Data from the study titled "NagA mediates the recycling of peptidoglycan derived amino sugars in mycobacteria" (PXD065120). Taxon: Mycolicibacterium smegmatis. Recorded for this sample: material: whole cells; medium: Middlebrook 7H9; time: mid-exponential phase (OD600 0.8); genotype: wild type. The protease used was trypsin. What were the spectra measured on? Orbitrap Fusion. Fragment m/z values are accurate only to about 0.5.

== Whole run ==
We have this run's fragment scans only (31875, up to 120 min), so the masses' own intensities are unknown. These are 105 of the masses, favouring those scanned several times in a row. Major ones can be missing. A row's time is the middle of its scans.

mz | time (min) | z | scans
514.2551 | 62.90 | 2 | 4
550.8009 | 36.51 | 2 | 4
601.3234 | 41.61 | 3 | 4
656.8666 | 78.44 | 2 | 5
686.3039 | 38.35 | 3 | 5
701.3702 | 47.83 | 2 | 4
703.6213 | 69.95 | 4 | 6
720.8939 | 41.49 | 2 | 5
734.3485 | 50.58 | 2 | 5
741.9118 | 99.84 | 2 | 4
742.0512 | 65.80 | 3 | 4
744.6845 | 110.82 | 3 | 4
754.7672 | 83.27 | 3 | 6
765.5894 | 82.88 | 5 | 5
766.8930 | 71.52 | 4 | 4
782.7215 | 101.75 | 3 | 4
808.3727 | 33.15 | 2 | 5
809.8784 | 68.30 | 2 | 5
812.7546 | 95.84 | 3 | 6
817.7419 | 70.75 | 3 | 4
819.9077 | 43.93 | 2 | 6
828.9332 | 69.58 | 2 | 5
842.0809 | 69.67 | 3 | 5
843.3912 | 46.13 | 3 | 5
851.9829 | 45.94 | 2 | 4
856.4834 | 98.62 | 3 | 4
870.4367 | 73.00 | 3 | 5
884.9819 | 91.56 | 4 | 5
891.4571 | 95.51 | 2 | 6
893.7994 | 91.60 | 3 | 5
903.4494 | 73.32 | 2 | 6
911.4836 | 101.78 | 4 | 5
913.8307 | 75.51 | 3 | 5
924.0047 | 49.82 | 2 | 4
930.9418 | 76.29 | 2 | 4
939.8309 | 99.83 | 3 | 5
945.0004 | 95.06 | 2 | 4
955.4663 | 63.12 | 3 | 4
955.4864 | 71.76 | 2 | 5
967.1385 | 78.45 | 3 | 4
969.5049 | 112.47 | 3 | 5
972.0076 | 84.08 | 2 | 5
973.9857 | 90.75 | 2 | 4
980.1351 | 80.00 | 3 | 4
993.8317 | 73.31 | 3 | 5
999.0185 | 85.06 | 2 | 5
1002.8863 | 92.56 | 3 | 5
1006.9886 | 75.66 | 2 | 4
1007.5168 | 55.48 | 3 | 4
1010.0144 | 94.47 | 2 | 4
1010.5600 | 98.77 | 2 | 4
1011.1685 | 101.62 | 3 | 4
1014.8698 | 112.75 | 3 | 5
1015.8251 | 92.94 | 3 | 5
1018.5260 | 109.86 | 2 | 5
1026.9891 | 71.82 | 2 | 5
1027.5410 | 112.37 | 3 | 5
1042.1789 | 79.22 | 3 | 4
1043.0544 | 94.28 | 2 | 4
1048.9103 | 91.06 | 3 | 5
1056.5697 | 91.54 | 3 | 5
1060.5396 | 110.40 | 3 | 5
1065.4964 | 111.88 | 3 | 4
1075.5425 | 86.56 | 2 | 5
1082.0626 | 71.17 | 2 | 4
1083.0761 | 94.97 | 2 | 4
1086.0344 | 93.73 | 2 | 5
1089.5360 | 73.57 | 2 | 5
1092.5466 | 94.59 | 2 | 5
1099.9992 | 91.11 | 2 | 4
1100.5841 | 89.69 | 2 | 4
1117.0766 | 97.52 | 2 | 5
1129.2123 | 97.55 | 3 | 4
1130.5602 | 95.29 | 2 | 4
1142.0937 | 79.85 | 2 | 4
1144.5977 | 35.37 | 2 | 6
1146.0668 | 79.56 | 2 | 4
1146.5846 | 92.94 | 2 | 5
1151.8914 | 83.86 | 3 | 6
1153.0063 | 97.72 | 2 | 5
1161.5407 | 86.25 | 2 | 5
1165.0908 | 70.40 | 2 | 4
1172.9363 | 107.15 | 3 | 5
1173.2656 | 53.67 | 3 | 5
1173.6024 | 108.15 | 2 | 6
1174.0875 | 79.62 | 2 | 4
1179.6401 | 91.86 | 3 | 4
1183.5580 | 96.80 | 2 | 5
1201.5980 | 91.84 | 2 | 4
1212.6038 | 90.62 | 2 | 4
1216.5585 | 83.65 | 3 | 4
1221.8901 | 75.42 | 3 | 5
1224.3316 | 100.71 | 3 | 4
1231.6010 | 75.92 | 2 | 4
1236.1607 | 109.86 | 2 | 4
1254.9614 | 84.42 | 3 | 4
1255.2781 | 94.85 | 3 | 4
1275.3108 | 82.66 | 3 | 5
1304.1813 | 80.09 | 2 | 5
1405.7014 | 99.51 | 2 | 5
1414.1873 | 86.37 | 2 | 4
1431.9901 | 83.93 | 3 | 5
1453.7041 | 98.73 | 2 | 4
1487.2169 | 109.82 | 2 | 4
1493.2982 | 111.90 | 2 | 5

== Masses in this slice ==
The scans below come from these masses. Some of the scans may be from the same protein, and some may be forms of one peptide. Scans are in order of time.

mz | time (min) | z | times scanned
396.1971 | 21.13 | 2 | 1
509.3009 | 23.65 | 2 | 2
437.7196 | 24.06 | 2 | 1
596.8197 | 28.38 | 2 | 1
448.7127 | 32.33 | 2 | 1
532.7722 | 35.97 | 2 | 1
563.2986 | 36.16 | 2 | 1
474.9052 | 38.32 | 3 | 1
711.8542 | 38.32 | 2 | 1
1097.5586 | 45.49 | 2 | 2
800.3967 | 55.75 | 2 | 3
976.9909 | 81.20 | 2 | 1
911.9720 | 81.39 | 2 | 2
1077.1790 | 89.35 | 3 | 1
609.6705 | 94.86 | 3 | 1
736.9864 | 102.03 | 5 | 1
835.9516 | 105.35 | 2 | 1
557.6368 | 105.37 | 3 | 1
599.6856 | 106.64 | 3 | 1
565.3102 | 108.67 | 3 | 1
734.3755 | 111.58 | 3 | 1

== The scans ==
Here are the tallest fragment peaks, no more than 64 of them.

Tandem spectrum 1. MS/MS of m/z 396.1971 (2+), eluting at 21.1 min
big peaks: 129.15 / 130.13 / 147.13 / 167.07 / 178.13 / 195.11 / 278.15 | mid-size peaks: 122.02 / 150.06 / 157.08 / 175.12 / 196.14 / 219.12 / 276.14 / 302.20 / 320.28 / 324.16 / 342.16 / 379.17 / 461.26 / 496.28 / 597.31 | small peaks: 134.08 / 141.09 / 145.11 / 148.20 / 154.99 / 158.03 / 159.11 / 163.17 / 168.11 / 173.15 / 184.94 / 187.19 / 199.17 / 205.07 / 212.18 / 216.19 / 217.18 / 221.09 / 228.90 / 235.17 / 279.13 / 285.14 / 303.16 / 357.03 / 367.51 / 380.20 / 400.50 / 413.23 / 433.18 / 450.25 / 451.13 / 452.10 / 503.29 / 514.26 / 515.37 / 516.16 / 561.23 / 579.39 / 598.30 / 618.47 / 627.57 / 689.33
Peaks accounted for: 147.13 y1+; 278.15 y2+; 379.17 y3+; 450.25 y4+; 597.31 y5+; 195.11 b2+; 342.16 b3+; 413.23 b4+; 514.26 b5+; 129.15 y1-H2O+; 130.13 y1-NH3+; 433.18 y4-NH3+; 579.39 y5-H2O+; 324.16 b3-H2O+; 496.28 b5-H2O+; 167.07 a2+; 598.30 y5+ 13C
Best candidate: GHFATMK
Confidence: firm
From: Short-chain dehydrogenase/reductase SDR (MSMEI_5838, I7GF94)

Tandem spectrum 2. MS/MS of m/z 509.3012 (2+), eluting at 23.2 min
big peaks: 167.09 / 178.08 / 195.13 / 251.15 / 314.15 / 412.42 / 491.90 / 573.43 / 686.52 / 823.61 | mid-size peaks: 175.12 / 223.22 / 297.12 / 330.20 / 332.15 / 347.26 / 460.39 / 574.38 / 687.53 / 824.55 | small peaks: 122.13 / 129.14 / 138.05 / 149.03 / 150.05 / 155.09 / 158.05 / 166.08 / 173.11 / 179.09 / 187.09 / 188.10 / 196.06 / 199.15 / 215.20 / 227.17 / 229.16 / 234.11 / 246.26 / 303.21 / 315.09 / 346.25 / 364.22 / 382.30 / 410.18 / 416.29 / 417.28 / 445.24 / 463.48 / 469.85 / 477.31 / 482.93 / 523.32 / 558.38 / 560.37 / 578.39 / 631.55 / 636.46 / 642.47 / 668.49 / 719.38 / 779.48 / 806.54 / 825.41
Peaks accounted for: 175.12 y1+; 246.26 y2+; 347.26 y3+; 460.39 y4+; 573.43 y5+; 686.52 y6+; 823.61 y7+; 412.42 y7++; 195.13 b2+; 332.15 b3+; 445.24 b4+; 223.22 b4++; 558.38 b5+; 229.16 y2-NH3+; 330.20 y3-NH3+; 668.49 y6-H2O+; 806.54 y7-NH3+; 314.15 b3-H2O+; 167.09 a2+; 417.28 a4+; 574.38 y5+ 13C; 687.53 y6+ 13C; 824.55 y7+ 13C
Best candidate: GHHLIITAR
Confidence: firm
From: NADP-dependent 3-hydroxy acid dehydrogenase YdfG (MSMEI_4605, I7GCS8)

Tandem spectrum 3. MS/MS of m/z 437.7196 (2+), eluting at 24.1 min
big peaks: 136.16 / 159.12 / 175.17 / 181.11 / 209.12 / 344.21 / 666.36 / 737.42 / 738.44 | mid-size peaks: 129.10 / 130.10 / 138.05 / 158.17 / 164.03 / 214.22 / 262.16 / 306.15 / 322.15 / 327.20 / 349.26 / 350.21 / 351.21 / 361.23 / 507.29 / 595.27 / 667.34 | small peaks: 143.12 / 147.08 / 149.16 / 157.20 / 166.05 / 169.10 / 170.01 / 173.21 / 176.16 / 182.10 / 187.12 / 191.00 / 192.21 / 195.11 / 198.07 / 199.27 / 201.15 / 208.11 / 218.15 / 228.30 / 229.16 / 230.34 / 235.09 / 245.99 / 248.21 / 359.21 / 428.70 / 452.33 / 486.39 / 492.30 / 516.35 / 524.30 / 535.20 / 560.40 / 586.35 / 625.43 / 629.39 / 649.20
Peaks accounted for: 175.17 y1+; 361.23 y2+; 524.30 y3+; 595.27 y4+; 666.36 y5+; 737.42 y6+; 209.12 b2+; 351.21 b4+; 157.20 y1-H2O+; 158.17 y1-NH3+; 344.21 y2-NH3+; 507.29 y3-NH3+; 262.16 b3-H2O+; 181.11 a2+; 428.70 parent-H2O++; 136.16 immonium Y; 159.12 immonium W; 667.34 y5+ 13C; 738.44 y6+ 13C
Best candidate: HAAAYWR
Confidence: firm
From: Short-chain dehydrogenase/reductase SDR (MSMEI_5838, I7GF94)

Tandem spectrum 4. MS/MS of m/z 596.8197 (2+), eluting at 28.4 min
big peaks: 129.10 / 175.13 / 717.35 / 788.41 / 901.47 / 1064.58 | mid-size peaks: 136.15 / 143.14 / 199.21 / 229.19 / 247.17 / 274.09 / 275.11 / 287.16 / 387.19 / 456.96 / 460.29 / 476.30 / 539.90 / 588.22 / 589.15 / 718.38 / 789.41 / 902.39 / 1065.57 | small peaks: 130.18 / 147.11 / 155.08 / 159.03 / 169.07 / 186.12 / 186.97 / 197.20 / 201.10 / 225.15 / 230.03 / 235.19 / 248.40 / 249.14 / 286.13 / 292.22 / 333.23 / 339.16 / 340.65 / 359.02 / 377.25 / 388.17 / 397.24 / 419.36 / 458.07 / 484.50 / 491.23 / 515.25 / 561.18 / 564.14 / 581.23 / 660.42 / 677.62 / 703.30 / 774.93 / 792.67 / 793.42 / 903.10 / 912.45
Peaks accounted for: 175.13 y1+; 460.29 y4+; 660.42 y6+; 717.35 y7+; 788.41 y8+; 901.47 y9+; 1064.58 y10+; 292.22 b2+; 476.30 b4+; 274.09 b2-H2O+; 387.19 b3-H2O+; 515.25 b5-H2O+; 377.25 a3+; 136.15 immonium Y; 718.38 y7+ 13C; 789.41 y8+ 13C; 902.39 y9+ 13C; 1065.57 y10+ 13C
Best candidate: KYLAGAEGLDR
Confidence: firm
From: EvbL (MSMEG_6750, A0R720)

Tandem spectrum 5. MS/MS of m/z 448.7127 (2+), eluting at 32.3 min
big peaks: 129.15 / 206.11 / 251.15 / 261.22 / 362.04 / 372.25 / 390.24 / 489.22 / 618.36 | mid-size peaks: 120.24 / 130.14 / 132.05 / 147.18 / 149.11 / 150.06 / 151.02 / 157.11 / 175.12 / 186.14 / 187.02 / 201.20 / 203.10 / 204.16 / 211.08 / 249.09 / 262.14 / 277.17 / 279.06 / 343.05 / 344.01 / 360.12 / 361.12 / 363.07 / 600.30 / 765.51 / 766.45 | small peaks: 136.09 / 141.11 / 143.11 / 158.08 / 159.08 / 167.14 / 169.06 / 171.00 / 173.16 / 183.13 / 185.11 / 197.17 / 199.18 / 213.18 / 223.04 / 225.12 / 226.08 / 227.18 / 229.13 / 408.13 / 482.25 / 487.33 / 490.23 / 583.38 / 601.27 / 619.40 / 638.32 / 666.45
Peaks accounted for: 147.18 y1+; 204.16 y2+; 261.22 y3+; 390.24 y4+; 489.22 y5+; 618.36 y6+; 765.51 y7+; 279.06 b2+; 408.13 b3+; 129.15 y1-H2O+; 186.14 y2-H2O+; 600.30 y6-H2O+; 251.15 a2+; 120.24 immonium F; 490.23 y5+ 13C; 601.27 y6-H2O+ 13C; 619.40 y6+ 13C; 766.45 y7+ 13C
Best candidate: MFEVEGGK
Confidence: firm
From: Short-chain dehydrogenase/reductase SDR (MSMEI_5838, I7GF94)

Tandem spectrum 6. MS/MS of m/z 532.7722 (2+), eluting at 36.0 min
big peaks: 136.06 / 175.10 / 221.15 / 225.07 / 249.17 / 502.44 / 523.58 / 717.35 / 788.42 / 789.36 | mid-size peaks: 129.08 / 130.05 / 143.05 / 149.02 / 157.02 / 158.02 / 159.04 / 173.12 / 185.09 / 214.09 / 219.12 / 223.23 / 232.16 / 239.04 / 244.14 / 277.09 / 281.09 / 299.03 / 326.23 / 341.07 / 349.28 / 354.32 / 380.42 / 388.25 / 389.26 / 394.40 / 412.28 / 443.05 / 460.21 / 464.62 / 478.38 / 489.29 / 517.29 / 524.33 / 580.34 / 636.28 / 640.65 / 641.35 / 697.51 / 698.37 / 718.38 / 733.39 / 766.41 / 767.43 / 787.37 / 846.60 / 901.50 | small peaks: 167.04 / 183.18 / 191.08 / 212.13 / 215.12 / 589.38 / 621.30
Compared with scan 4, the neutral mass is about 128.10 Da lighter. Shared peaks include that scan's y1+, y4+, y7+, y8+ and y9+.
Peaks accounted for: 175.10 y1+; 460.21 y4+; 589.38 y5+; 717.35 y7+; 788.42 y8+; 901.50 y9+; 277.09 b2+; 157.02 y1-H2O+; 249.17 a2+; 523.58 parent-H2O++; 718.38 y7+ 13C; 789.36 y8+ 13C
Best candidate: YLAGAEGLDR
Confidence: firm
From: EvbL (MSMEG_6750, A0R720)

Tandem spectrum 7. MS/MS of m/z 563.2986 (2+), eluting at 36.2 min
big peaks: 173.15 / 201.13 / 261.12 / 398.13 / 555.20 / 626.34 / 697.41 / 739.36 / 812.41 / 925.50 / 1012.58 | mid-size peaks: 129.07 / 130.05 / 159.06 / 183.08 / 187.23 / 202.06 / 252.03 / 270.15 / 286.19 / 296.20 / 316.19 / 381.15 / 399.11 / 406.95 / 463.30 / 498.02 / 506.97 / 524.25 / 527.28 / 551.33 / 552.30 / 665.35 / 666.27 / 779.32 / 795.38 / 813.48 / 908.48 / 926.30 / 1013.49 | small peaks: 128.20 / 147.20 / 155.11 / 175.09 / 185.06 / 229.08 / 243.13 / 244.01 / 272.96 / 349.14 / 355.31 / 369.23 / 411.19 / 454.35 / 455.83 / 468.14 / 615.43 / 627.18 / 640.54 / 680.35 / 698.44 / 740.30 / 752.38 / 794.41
Peaks accounted for: 147.20 y1+; 261.12 y2+; 398.13 y3+; 527.28 y4+; 697.41 y6+; 349.14 y6++; 812.41 y7+; 406.95 y7++; 925.50 y8+; 463.30 y8++; 1012.58 y9+; 506.97 y9++; 201.13 b2+; 129.07 y1-H2O+; 130.05 y1-NH3+; 243.13 y2-H2O+; 381.15 y3-NH3+; 680.35 y6-NH3+; 794.41 y7-H2O+; 795.38 y7-NH3+; 908.48 y8-NH3+; 454.35 y8-H2O++; 183.08 b2-H2O+; 296.20 b3-H2O+; 411.19 b4-H2O+; 468.14 b5-H2O+; 173.15 a2+; 286.19 a3+; 555.20 parent-NH3++; 399.11 y3+ 13C; 698.44 y6+ 13C; 813.48 y7+ 13C; 926.30 y8+ 13C; 1013.49 y9+ 13C
Best candidate: LSLDGLEHNK
Confidence: firm
From: NADP-dependent 3-hydroxy acid dehydrogenase YdfG (MSMEI_4605, I7GCS8)

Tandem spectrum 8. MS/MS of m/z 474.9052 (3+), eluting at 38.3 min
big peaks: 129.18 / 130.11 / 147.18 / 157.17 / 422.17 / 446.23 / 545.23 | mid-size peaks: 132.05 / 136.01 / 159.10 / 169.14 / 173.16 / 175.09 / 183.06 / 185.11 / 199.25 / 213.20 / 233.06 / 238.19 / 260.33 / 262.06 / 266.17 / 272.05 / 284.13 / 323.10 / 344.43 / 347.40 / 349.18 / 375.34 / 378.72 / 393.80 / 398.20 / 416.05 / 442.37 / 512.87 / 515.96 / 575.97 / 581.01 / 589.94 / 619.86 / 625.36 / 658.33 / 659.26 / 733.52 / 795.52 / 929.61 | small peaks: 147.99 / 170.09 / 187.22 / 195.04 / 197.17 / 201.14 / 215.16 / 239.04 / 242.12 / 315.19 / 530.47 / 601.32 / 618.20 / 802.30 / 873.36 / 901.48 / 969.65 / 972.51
Peaks accounted for: 147.18 y1+; 262.06 y2+; 375.34 y3+; 601.32 y5+; 658.33 y6+; 795.52 y7+; 398.20 y7++; 619.86 y11++; 185.11 b2+; 129.18 y1-H2O+; 157.17 a2+; 159.10 immonium W
Best candidate: IAEGWAHGPEIDK
Confidence: firm
From: Short-chain dehydrogenase/reductase SDR (MSMEI_5838, I7GF94)

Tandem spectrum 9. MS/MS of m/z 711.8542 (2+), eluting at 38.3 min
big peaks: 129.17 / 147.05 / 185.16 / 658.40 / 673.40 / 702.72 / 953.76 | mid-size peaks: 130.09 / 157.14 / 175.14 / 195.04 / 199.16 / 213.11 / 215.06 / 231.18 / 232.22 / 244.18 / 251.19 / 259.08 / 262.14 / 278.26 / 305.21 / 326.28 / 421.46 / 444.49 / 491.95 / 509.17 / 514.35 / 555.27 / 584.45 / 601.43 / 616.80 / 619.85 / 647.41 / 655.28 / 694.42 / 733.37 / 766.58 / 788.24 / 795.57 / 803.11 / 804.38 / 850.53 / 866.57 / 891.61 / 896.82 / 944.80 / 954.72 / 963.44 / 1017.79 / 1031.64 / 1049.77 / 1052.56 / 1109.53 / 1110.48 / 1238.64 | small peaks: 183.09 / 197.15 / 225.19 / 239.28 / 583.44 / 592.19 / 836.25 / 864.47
The same neutral mass as scan 8, in a different charge state and at about the same time. Shared peaks include scan 8's b2+, y1+, y2+, y5+, y6+, y7+ and y11++.
Peaks accounted for: 147.05 y1+; 262.14 y2+; 601.43 y5+; 658.40 y6+; 795.57 y7+; 866.57 y8+; 1052.56 y9+; 1109.53 y10+; 555.27 y10++; 1238.64 y11+; 619.85 y11++; 185.16 b2+; 129.17 y1-H2O+; 244.18 y2-H2O+; 804.38 b8-H2O+; 157.14 a2+; 702.72 parent-H2O++; 1110.48 y10+ 13C
Best candidate: IAEGWAHGPEIDK
Confidence: firm
From: Short-chain dehydrogenase/reductase SDR (MSMEI_5838, I7GF94)

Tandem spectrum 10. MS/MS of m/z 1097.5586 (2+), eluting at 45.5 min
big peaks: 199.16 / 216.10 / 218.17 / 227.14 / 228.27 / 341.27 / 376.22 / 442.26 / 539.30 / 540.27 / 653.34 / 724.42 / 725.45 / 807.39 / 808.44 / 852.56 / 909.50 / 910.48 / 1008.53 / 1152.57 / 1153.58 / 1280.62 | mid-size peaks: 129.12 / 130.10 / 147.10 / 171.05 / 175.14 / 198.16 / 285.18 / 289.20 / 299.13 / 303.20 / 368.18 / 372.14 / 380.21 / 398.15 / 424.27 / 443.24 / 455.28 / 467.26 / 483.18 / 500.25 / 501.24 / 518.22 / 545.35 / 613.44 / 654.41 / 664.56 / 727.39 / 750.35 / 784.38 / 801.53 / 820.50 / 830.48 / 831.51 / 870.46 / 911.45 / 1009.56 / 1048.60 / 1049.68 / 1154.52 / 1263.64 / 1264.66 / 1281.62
Peaks accounted for: 147.10 y1+; 218.17 y2+; 289.20 y3+; 376.22 y4+; 539.30 y5+; 653.34 y6+; 724.42 y7+; 852.56 y8+; 909.50 y9+; 1008.53 y10+; 1152.57 y12+; 1280.62 y13+; 227.14 b2+; 341.27 b3+; 442.26 b4+; 801.53 b9+; 129.12 y1-H2O+; 1263.64 y13-NH3+; 424.27 b4-H2O+; 727.39 b8-NH3+; 784.38 b9-NH3+; 199.16 a2+; 501.24 a5+; 654.41 y6+ 13C; 910.48 y9+ 13C; 1009.56 y10+ 13C; 1153.58 y12+ 13C; 1264.66 y13-NH3+ 13C; 1281.62 y13+ 13C
Best candidate: IINTSSGAGLQGSVGQANYSAAK
Confidence: firm
From: Short-chain dehydrogenase/reductase SDR (MSMEI_5838, I7GF94)

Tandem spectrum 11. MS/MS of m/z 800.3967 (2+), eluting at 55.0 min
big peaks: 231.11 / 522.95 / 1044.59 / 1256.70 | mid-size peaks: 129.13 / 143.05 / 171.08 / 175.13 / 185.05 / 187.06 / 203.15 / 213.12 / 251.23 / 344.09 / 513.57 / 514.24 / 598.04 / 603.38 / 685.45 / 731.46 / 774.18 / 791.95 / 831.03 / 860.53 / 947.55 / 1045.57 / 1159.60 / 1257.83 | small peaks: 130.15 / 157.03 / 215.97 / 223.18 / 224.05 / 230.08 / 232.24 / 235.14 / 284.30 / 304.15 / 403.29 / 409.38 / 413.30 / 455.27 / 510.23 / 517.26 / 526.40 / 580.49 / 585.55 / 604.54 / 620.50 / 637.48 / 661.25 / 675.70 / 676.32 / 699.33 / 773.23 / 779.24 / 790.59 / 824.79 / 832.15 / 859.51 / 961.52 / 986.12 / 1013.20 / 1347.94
Peaks accounted for: 175.13 y1+; 304.15 y2+; 403.29 y3+; 603.38 y5+; 731.46 y6+; 860.53 y7+; 947.55 y8+; 1044.59 y9+; 522.95 y9++; 1159.60 y10+; 580.49 y10++; 1256.70 y11+; 685.45 y12++; 231.11 b2+; 344.09 b3+; 676.32 y12-H2O++; 213.12 b2-H2O+; 203.15 a2+; 413.30 a4+; 1045.57 y9+ 13C; 1257.83 y11+ 13C
Best candidate: TELPDPSEQSLVER
Confidence: firm
From: NADP-dependent 3-hydroxy acid dehydrogenase YdfG (MSMEI_4605, I7GCS8)

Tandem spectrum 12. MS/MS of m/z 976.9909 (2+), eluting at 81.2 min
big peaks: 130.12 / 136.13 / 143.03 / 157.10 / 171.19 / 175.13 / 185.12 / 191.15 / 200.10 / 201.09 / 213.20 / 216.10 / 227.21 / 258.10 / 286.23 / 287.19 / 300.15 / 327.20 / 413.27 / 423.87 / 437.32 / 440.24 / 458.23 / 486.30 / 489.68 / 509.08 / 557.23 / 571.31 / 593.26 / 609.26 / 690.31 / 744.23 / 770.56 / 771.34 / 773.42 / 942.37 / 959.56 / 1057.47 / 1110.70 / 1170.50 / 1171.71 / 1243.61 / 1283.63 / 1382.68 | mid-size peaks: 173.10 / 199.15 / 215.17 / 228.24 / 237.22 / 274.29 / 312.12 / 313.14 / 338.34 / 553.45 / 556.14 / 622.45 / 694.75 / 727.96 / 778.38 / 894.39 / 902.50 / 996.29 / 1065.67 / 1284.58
Peaks accounted for: 175.13 y1+; 942.37 y7+; 1057.47 y8+; 1170.50 y9+; 1283.63 y10+; 1382.68 y11+; 185.12 b2+; 300.15 b3+; 458.23 b5+; 571.31 b6+; 440.24 b5-H2O+; 553.45 b6-H2O+; 157.10 a2+; 136.13 immonium Y; 1284.58 y10+ 13C
Best candidate: LADSALVLIDC[Carbamidomethyl]QNTYTR
Confidence: firm
From: Isochorismatase hydrolase (MSMEG_4976, A0R239)

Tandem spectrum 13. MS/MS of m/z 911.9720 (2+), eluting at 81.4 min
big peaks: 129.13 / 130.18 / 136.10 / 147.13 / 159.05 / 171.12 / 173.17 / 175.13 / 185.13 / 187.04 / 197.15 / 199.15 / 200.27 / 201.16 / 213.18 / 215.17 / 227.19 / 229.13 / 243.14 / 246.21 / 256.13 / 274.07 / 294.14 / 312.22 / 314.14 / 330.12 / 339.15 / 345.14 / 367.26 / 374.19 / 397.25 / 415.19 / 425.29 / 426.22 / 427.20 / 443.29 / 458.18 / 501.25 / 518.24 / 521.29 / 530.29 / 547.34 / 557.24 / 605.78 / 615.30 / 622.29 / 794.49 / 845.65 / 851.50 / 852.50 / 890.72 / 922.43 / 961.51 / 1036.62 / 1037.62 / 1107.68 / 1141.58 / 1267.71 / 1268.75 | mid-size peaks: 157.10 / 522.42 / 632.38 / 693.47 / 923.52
Peaks accounted for: 147.13 y1+; 246.21 y2+; 374.19 y4+; 521.29 y5+; 622.29 y6+; 693.47 y7+; 794.49 y8+; 851.50 y9+; 922.43 y10+; 1036.62 y11+; 1107.68 y12+; 1267.71 y13+; 243.14 b2+; 330.12 b3+; 443.29 b4+; 129.13 y1-H2O+; 312.22 b3-H2O+; 425.29 b4-H2O+; 215.17 a2+; 1037.62 y11+ 13C; 1268.75 y13+ 13C
Best candidate: EISILC[Carbamidomethyl]ANAGTATFGAVK
Confidence: firm
From: NADP-dependent 3-hydroxy acid dehydrogenase YdfG (MSMEI_4605, I7GCS8)

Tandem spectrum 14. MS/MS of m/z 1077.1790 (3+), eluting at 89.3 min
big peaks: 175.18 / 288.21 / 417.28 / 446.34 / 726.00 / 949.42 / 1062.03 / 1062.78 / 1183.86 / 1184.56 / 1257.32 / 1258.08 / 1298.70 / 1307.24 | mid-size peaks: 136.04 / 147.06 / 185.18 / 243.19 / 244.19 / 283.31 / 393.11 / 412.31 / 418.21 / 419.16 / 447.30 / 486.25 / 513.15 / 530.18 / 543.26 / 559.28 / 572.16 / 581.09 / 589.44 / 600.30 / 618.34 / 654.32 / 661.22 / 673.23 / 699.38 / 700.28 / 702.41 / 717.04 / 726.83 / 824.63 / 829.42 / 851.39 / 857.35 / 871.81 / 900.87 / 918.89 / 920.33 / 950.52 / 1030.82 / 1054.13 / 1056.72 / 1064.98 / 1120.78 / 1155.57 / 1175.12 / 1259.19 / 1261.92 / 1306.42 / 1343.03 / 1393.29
Peaks accounted for: 175.18 y1+; 288.21 y2+; 417.28 y3+; 851.39 y6+; 726.00 y12++; 900.87 y15++; 949.42 y16++; 1062.03 y18++; 1183.86 y20++; 1257.32 y21++; 871.81 y22+++; 283.31 b3+; 446.34 b4+; 618.34 b6+; 918.89 b17++; 530.18 b5-NH3+; 600.30 b6-H2O+; 699.38 b7-H2O+; 700.28 b7-NH3+; 136.04 immonium Y
Best candidate: GPQYTAVFGWPEPYADGADKLDRYDEIR
Confidence: firm
From: EvbL (MSMEG_6750, A0R720)

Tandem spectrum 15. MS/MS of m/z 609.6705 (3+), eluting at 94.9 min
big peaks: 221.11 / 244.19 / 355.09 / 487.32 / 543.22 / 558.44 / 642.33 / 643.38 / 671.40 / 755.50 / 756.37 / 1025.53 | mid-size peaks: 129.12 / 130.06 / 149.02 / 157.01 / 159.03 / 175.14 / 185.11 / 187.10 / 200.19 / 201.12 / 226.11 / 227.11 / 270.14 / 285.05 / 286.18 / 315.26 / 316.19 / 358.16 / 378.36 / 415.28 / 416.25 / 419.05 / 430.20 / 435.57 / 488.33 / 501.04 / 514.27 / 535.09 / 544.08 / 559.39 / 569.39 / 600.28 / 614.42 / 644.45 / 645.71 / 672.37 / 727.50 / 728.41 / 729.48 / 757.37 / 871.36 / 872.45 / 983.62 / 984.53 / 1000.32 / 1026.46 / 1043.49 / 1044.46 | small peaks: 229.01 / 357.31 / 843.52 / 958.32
Peaks accounted for: 175.14 y1+; 416.25 y3+; 487.32 y4+; 244.19 y4++; 558.44 y5+; 671.40 y6+; 200.19 b3++; 514.27 b4+; 756.37 b6+; 871.36 b7+; 1043.49 b9+; 1025.53 b9-H2O+; 129.12 a1+; 488.33 y4+ 13C; 672.37 y6+ 13C; 757.37 b6+ 13C; 872.45 b7+ 13C; 1026.46 b9-H2O+ 13C; 1044.46 b9+ 13C
Best candidate: REIDELDATIIAAIQR
Confidence: firm
From: Intracellular chorismate mutase (MSMEG_5536, A0R3N5)

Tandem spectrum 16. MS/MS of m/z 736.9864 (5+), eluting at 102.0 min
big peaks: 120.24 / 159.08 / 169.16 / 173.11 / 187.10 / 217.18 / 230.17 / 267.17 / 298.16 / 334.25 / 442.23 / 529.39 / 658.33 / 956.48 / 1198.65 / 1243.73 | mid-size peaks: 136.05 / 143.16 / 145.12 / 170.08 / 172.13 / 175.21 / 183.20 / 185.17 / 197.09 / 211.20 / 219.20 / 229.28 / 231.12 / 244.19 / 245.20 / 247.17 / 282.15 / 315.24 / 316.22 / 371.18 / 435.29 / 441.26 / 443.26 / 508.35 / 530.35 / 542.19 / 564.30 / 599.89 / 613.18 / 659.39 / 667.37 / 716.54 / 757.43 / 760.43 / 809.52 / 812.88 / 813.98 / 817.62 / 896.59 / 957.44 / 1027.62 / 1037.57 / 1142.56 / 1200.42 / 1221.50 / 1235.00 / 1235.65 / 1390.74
Peaks accounted for: 175.21 y1+; 442.23 y4+; 529.39 y5+; 658.33 y6+; 757.43 y7+; 667.37 y18+++; 173.11 b2+; 230.17 b3+; 1221.50 b23++; 1027.62 b10-NH3+; 145.12 a2+; 315.24 a4+; 172.13 y3++ or b4++; 136.05 immonium Y; 530.35 y5+ 13C; 659.39 y6+ 13C
Best candidate: TAGIPIIHIQHDSGPGSPYDVREEIGAIVESVAPR
Confidence: good
From: Isochorismatase hydrolase (MSMEG_4976, A0R239)

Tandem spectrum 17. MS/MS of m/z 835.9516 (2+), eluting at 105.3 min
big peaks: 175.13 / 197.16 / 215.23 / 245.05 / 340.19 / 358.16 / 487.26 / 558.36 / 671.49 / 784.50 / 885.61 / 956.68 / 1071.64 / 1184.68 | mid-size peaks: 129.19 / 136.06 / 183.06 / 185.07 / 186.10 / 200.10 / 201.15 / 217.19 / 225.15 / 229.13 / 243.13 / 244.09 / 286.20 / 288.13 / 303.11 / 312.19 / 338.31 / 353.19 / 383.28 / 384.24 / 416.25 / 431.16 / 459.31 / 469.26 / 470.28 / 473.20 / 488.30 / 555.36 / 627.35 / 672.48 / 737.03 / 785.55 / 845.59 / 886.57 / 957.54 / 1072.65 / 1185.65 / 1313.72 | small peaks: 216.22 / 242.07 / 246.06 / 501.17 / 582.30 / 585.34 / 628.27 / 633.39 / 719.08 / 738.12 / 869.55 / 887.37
Against scan 15, the neutral mass is about 156.10 Da lighter. Shared peaks include scan 15's y1+, y3+, y5+ and y6+. Moved by the same mass: scan 15's b4+ to 358.16 (b3+ here).
Peaks accounted for: 175.13 y1+; 303.11 y2+; 416.25 y3+; 558.36 y5+; 671.49 y6+; 784.50 y7+; 885.61 y8+; 956.68 y9+; 1071.64 y10+; 1184.68 y11+; 1313.72 y12+; 243.13 b2+; 358.16 b3+; 286.20 y2-NH3+; 225.15 b2-H2O+; 340.19 b3-H2O+; 582.30 b5-H2O+; 215.23 a2+; 459.31 a4+; 469.26 y4-H2O+ or b4-H2O+; 487.26 b4+ or y4+; 672.48 y6+ 13C; 785.55 y7+ 13C; 886.57 y8+ 13C; 957.54 y9+ 13C; 1072.65 y10+ 13C; 1185.65 y11+ 13C
Best candidate: EIDELDATIIAAIQR
Confidence: firm
From: Intracellular chorismate mutase (MSMEG_5536, A0R3N5)

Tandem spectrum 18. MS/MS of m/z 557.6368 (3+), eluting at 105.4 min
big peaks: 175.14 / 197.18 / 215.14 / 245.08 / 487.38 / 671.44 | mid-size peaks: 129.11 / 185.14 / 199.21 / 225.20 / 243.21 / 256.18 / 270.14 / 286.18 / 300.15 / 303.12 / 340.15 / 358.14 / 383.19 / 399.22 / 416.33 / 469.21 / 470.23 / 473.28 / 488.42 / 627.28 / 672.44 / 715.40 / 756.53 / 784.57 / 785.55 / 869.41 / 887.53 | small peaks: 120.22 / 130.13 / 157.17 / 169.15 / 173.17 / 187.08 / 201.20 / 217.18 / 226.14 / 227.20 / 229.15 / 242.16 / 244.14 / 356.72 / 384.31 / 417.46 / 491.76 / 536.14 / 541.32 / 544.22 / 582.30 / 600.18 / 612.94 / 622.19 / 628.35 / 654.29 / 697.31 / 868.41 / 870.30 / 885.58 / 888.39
Same neutral mass as scan 17, in a different charge state and at about the same time. The peaks in common include that scan's b2+, b3+, y1+, y2+, y3+, y6+, y7+ and y8+.
Peaks accounted for: 175.14 y1+; 303.12 y2+; 416.33 y3+; 487.38 y4+; 671.44 y6+; 784.57 y7+; 885.58 y8+; 243.21 b2+; 358.14 b3+; 715.40 b6+; 887.53 b8+; 157.17 y1-H2O+; 286.18 y2-NH3+; 541.32 y5-NH3+; 225.20 b2-H2O+; 469.21 b4-H2O+; 582.30 b5-H2O+; 869.41 b8-H2O+; 491.76 b9-H2O++; 215.14 a2+; 417.46 y3+ 13C; 488.42 y4+ 13C; 672.44 y6+ 13C; 870.30 b8-H2O+ 13C; 888.39 b8+ 13C
Best candidate: EIDELDATIIAAIQR
Confidence: firm
From: Intracellular chorismate mutase (MSMEG_5536, A0R3N5)

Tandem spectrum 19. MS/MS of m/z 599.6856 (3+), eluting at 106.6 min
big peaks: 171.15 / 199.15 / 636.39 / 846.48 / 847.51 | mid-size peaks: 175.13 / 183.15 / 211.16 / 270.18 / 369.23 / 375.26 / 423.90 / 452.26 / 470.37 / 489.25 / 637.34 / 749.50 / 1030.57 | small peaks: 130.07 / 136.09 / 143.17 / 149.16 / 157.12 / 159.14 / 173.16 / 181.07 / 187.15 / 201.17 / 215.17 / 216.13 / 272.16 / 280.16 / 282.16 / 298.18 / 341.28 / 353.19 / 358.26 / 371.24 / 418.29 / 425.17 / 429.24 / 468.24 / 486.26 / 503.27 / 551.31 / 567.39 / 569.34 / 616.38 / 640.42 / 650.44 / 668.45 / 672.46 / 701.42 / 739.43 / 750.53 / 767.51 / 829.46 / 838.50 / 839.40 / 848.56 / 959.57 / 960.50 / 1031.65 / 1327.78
Peaks accounted for: 175.13 y1+; 418.29 y3+; 489.25 y4+; 636.39 y5+; 846.48 y7+; 423.90 y7++; 959.57 y8+; 1030.57 y9+; 1327.78 y12+; 199.15 b2+; 270.18 b3+; 369.23 b4+; 470.37 b5+; 567.39 b6+; 668.45 b7+; 767.51 b8+; 838.50 b9+; 157.12 y1-H2O+; 829.46 y7-NH3+; 452.26 b5-H2O+; 650.44 b7-H2O+; 171.15 a2+; 341.28 a4+; 640.42 a7+; 375.26 y6++ or b8-H2O++; 749.50 y6+ or b8-H2O+; 159.14 immonium W; 637.34 y5+ 13C; 847.51 y7+ 13C; 960.50 y8+ 13C; 1031.65 y9+ 13C
Best candidate: VVAVTPTVALPLFAGWR
Confidence: firm
From: EvbL (MSMEG_6750, A0R720)

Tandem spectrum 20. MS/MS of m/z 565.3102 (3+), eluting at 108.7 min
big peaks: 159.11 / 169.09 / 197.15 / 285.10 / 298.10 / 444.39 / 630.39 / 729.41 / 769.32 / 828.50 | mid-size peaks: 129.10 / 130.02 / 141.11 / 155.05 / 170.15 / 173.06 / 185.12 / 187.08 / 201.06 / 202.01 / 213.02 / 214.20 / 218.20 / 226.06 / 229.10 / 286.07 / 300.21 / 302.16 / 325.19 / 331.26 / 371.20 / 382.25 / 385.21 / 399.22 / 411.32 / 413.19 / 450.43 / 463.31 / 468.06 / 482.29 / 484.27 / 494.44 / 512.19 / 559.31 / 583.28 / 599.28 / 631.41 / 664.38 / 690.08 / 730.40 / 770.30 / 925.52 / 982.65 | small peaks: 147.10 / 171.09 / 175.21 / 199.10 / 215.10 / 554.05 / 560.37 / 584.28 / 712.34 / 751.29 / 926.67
Peaks accounted for: 147.10 y1+; 218.20 y2+; 331.26 y3+; 444.39 y4+; 559.31 y5+; 630.39 y6+; 729.41 y7+; 828.50 y8+; 925.52 y9+; 463.31 y9++; 982.65 y10+; 302.16 b2+; 399.22 b3+; 599.28 b5+; 712.34 b6+; 769.32 b7+; 129.10 y1-H2O+; 371.20 a3+; 159.11 immonium W; 560.37 y5+ 13C; 631.41 y6+ 13C; 730.40 y7+ 13C; 770.30 b7+ 13C; 926.67 y9+ 13C
Best candidate: WDPAELGPVVADLLAK
Confidence: firm
From: Short-chain dehydrogenase/reductase SDR (MSMEI_5838, I7GF94)

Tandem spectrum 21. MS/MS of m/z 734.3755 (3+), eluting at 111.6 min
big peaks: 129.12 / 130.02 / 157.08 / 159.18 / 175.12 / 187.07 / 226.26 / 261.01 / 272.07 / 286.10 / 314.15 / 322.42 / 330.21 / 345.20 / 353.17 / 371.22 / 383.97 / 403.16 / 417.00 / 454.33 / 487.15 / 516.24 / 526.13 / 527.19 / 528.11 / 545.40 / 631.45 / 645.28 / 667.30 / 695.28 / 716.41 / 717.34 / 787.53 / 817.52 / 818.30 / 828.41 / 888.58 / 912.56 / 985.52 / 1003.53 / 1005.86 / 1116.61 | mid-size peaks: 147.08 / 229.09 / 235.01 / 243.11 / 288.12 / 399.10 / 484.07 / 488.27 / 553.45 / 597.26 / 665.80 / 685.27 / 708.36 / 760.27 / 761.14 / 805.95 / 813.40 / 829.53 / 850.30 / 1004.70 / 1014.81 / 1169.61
Peaks accounted for: 175.12 y1+; 403.16 y3+; 516.24 y4+; 645.28 y5+; 817.52 y7+; 888.58 y8+; 1003.53 y9+; 1116.61 y10+; 157.08 b2+; 288.12 b3+; 417.00 b4+; 1169.61 y11-H2O+; 399.10 b4-H2O+; 129.12 a2+; 716.41 y6+ or b7+; 1004.70 y9+ 13C
Best candidate: GVMELEGVQAALDATAELLDR
Confidence: firm
From: Isochorismatase hydrolase (MSMEG_4976, A0R239)

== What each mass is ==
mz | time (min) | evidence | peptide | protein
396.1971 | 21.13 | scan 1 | GHFATMK | Short-chain dehydrogenase/reductase SDR (I7GF94)
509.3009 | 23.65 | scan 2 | GHHLIITAR | NADP-dependent 3-hydroxy acid dehydrogenase YdfG (I7GCS8)
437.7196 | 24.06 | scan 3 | HAAAYWR | Short-chain dehydrogenase/reductase SDR (I7GF94)
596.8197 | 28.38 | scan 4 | KYLAGAEGLDR | EvbL (A0R720)
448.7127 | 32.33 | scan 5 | MFEVEGGK | Short-chain dehydrogenase/reductase SDR (I7GF94)
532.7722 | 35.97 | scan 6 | YLAGAEGLDR | EvbL (A0R720)
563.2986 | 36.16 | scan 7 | LSLDGLEHNK | NADP-dependent 3-hydroxy acid dehydrogenase YdfG (I7GCS8)
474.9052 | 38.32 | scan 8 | IAEGWAHGPEIDK | Short-chain dehydrogenase/reductase SDR (I7GF94)
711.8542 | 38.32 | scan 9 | IAEGWAHGPEIDK | Short-chain dehydrogenase/reductase SDR (I7GF94)
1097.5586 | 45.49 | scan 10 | IINTSSGAGLQGSVGQANYSAAK | Short-chain dehydrogenase/reductase SDR (I7GF94)
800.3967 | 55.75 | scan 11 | TELPDPSEQSLVER | NADP-dependent 3-hydroxy acid dehydrogenase YdfG (I7GCS8)
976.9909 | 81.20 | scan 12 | LADSALVLIDC[Carbamidomethyl]QNTYTR | Isochorismatase hydrolase (A0R239)
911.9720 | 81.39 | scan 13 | EISILC[Carbamidomethyl]ANAGTATFGAVK | NADP-dependent 3-hydroxy acid dehydrogenase YdfG (I7GCS8)
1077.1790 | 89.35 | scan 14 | GPQYTAVFGWPEPYADGADKLDRYDEIR | EvbL (A0R720)
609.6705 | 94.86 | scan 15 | REIDELDATIIAAIQR | MSMEG_5536
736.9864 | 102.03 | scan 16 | TAGIPIIHIQHDSGPGSPYDVREEIGAIVESVAPR | Isochorismatase hydrolase (A0R239)
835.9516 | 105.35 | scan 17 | EIDELDATIIAAIQR | MSMEG_5536
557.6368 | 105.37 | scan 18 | EIDELDATIIAAIQR | MSMEG_5536
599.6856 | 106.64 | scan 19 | VVAVTPTVALPLFAGWR | EvbL (A0R720)
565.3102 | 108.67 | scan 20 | WDPAELGPVVADLLAK | Short-chain dehydrogenase/reductase SDR (I7GF94)
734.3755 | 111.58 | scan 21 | GVMELEGVQAALDATAELLDR | Isochorismatase hydrolase (A0R239)

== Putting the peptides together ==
- Scans 1, 3, 5, 8, 9, 10 and 20: 6 peptides of Short-chain dehydrogenase/reductase SDR (MSMEI_5838, I7GF94). These scans cover residues 127-140, 153-175, 250-257, 260-272 and 276-291 of its 301 residues.
- Scans 2, 7, 11 and 13: 4 peptides of NADP-dependent 3-hydroxy acid dehydrogenase YdfG (MSMEI_4605, I7GCS8). These scans cover residues 33-41, 85-102, 192-205 and 221-230 of its 268 residues.
- Scans 4, 6, 14 and 19: 4 peptides of EvbL (MSMEG_6750, A0R720). These scans cover residues 121-131, 139-155 and 202-229 of its 269 residues.
- Scans 12, 16 and 21: 3 peptides of Isochorismatase hydrolase (MSMEG_4976, A0R239). These scans cover residues 19-56 and 59-93 of its 198 residues.
- Scans 15, 17 and 18: 2 peptides of Intracellular chorismate mutase (MSMEG_5536, A0R3N5). These scans cover residues 32-47 of its 104 residues.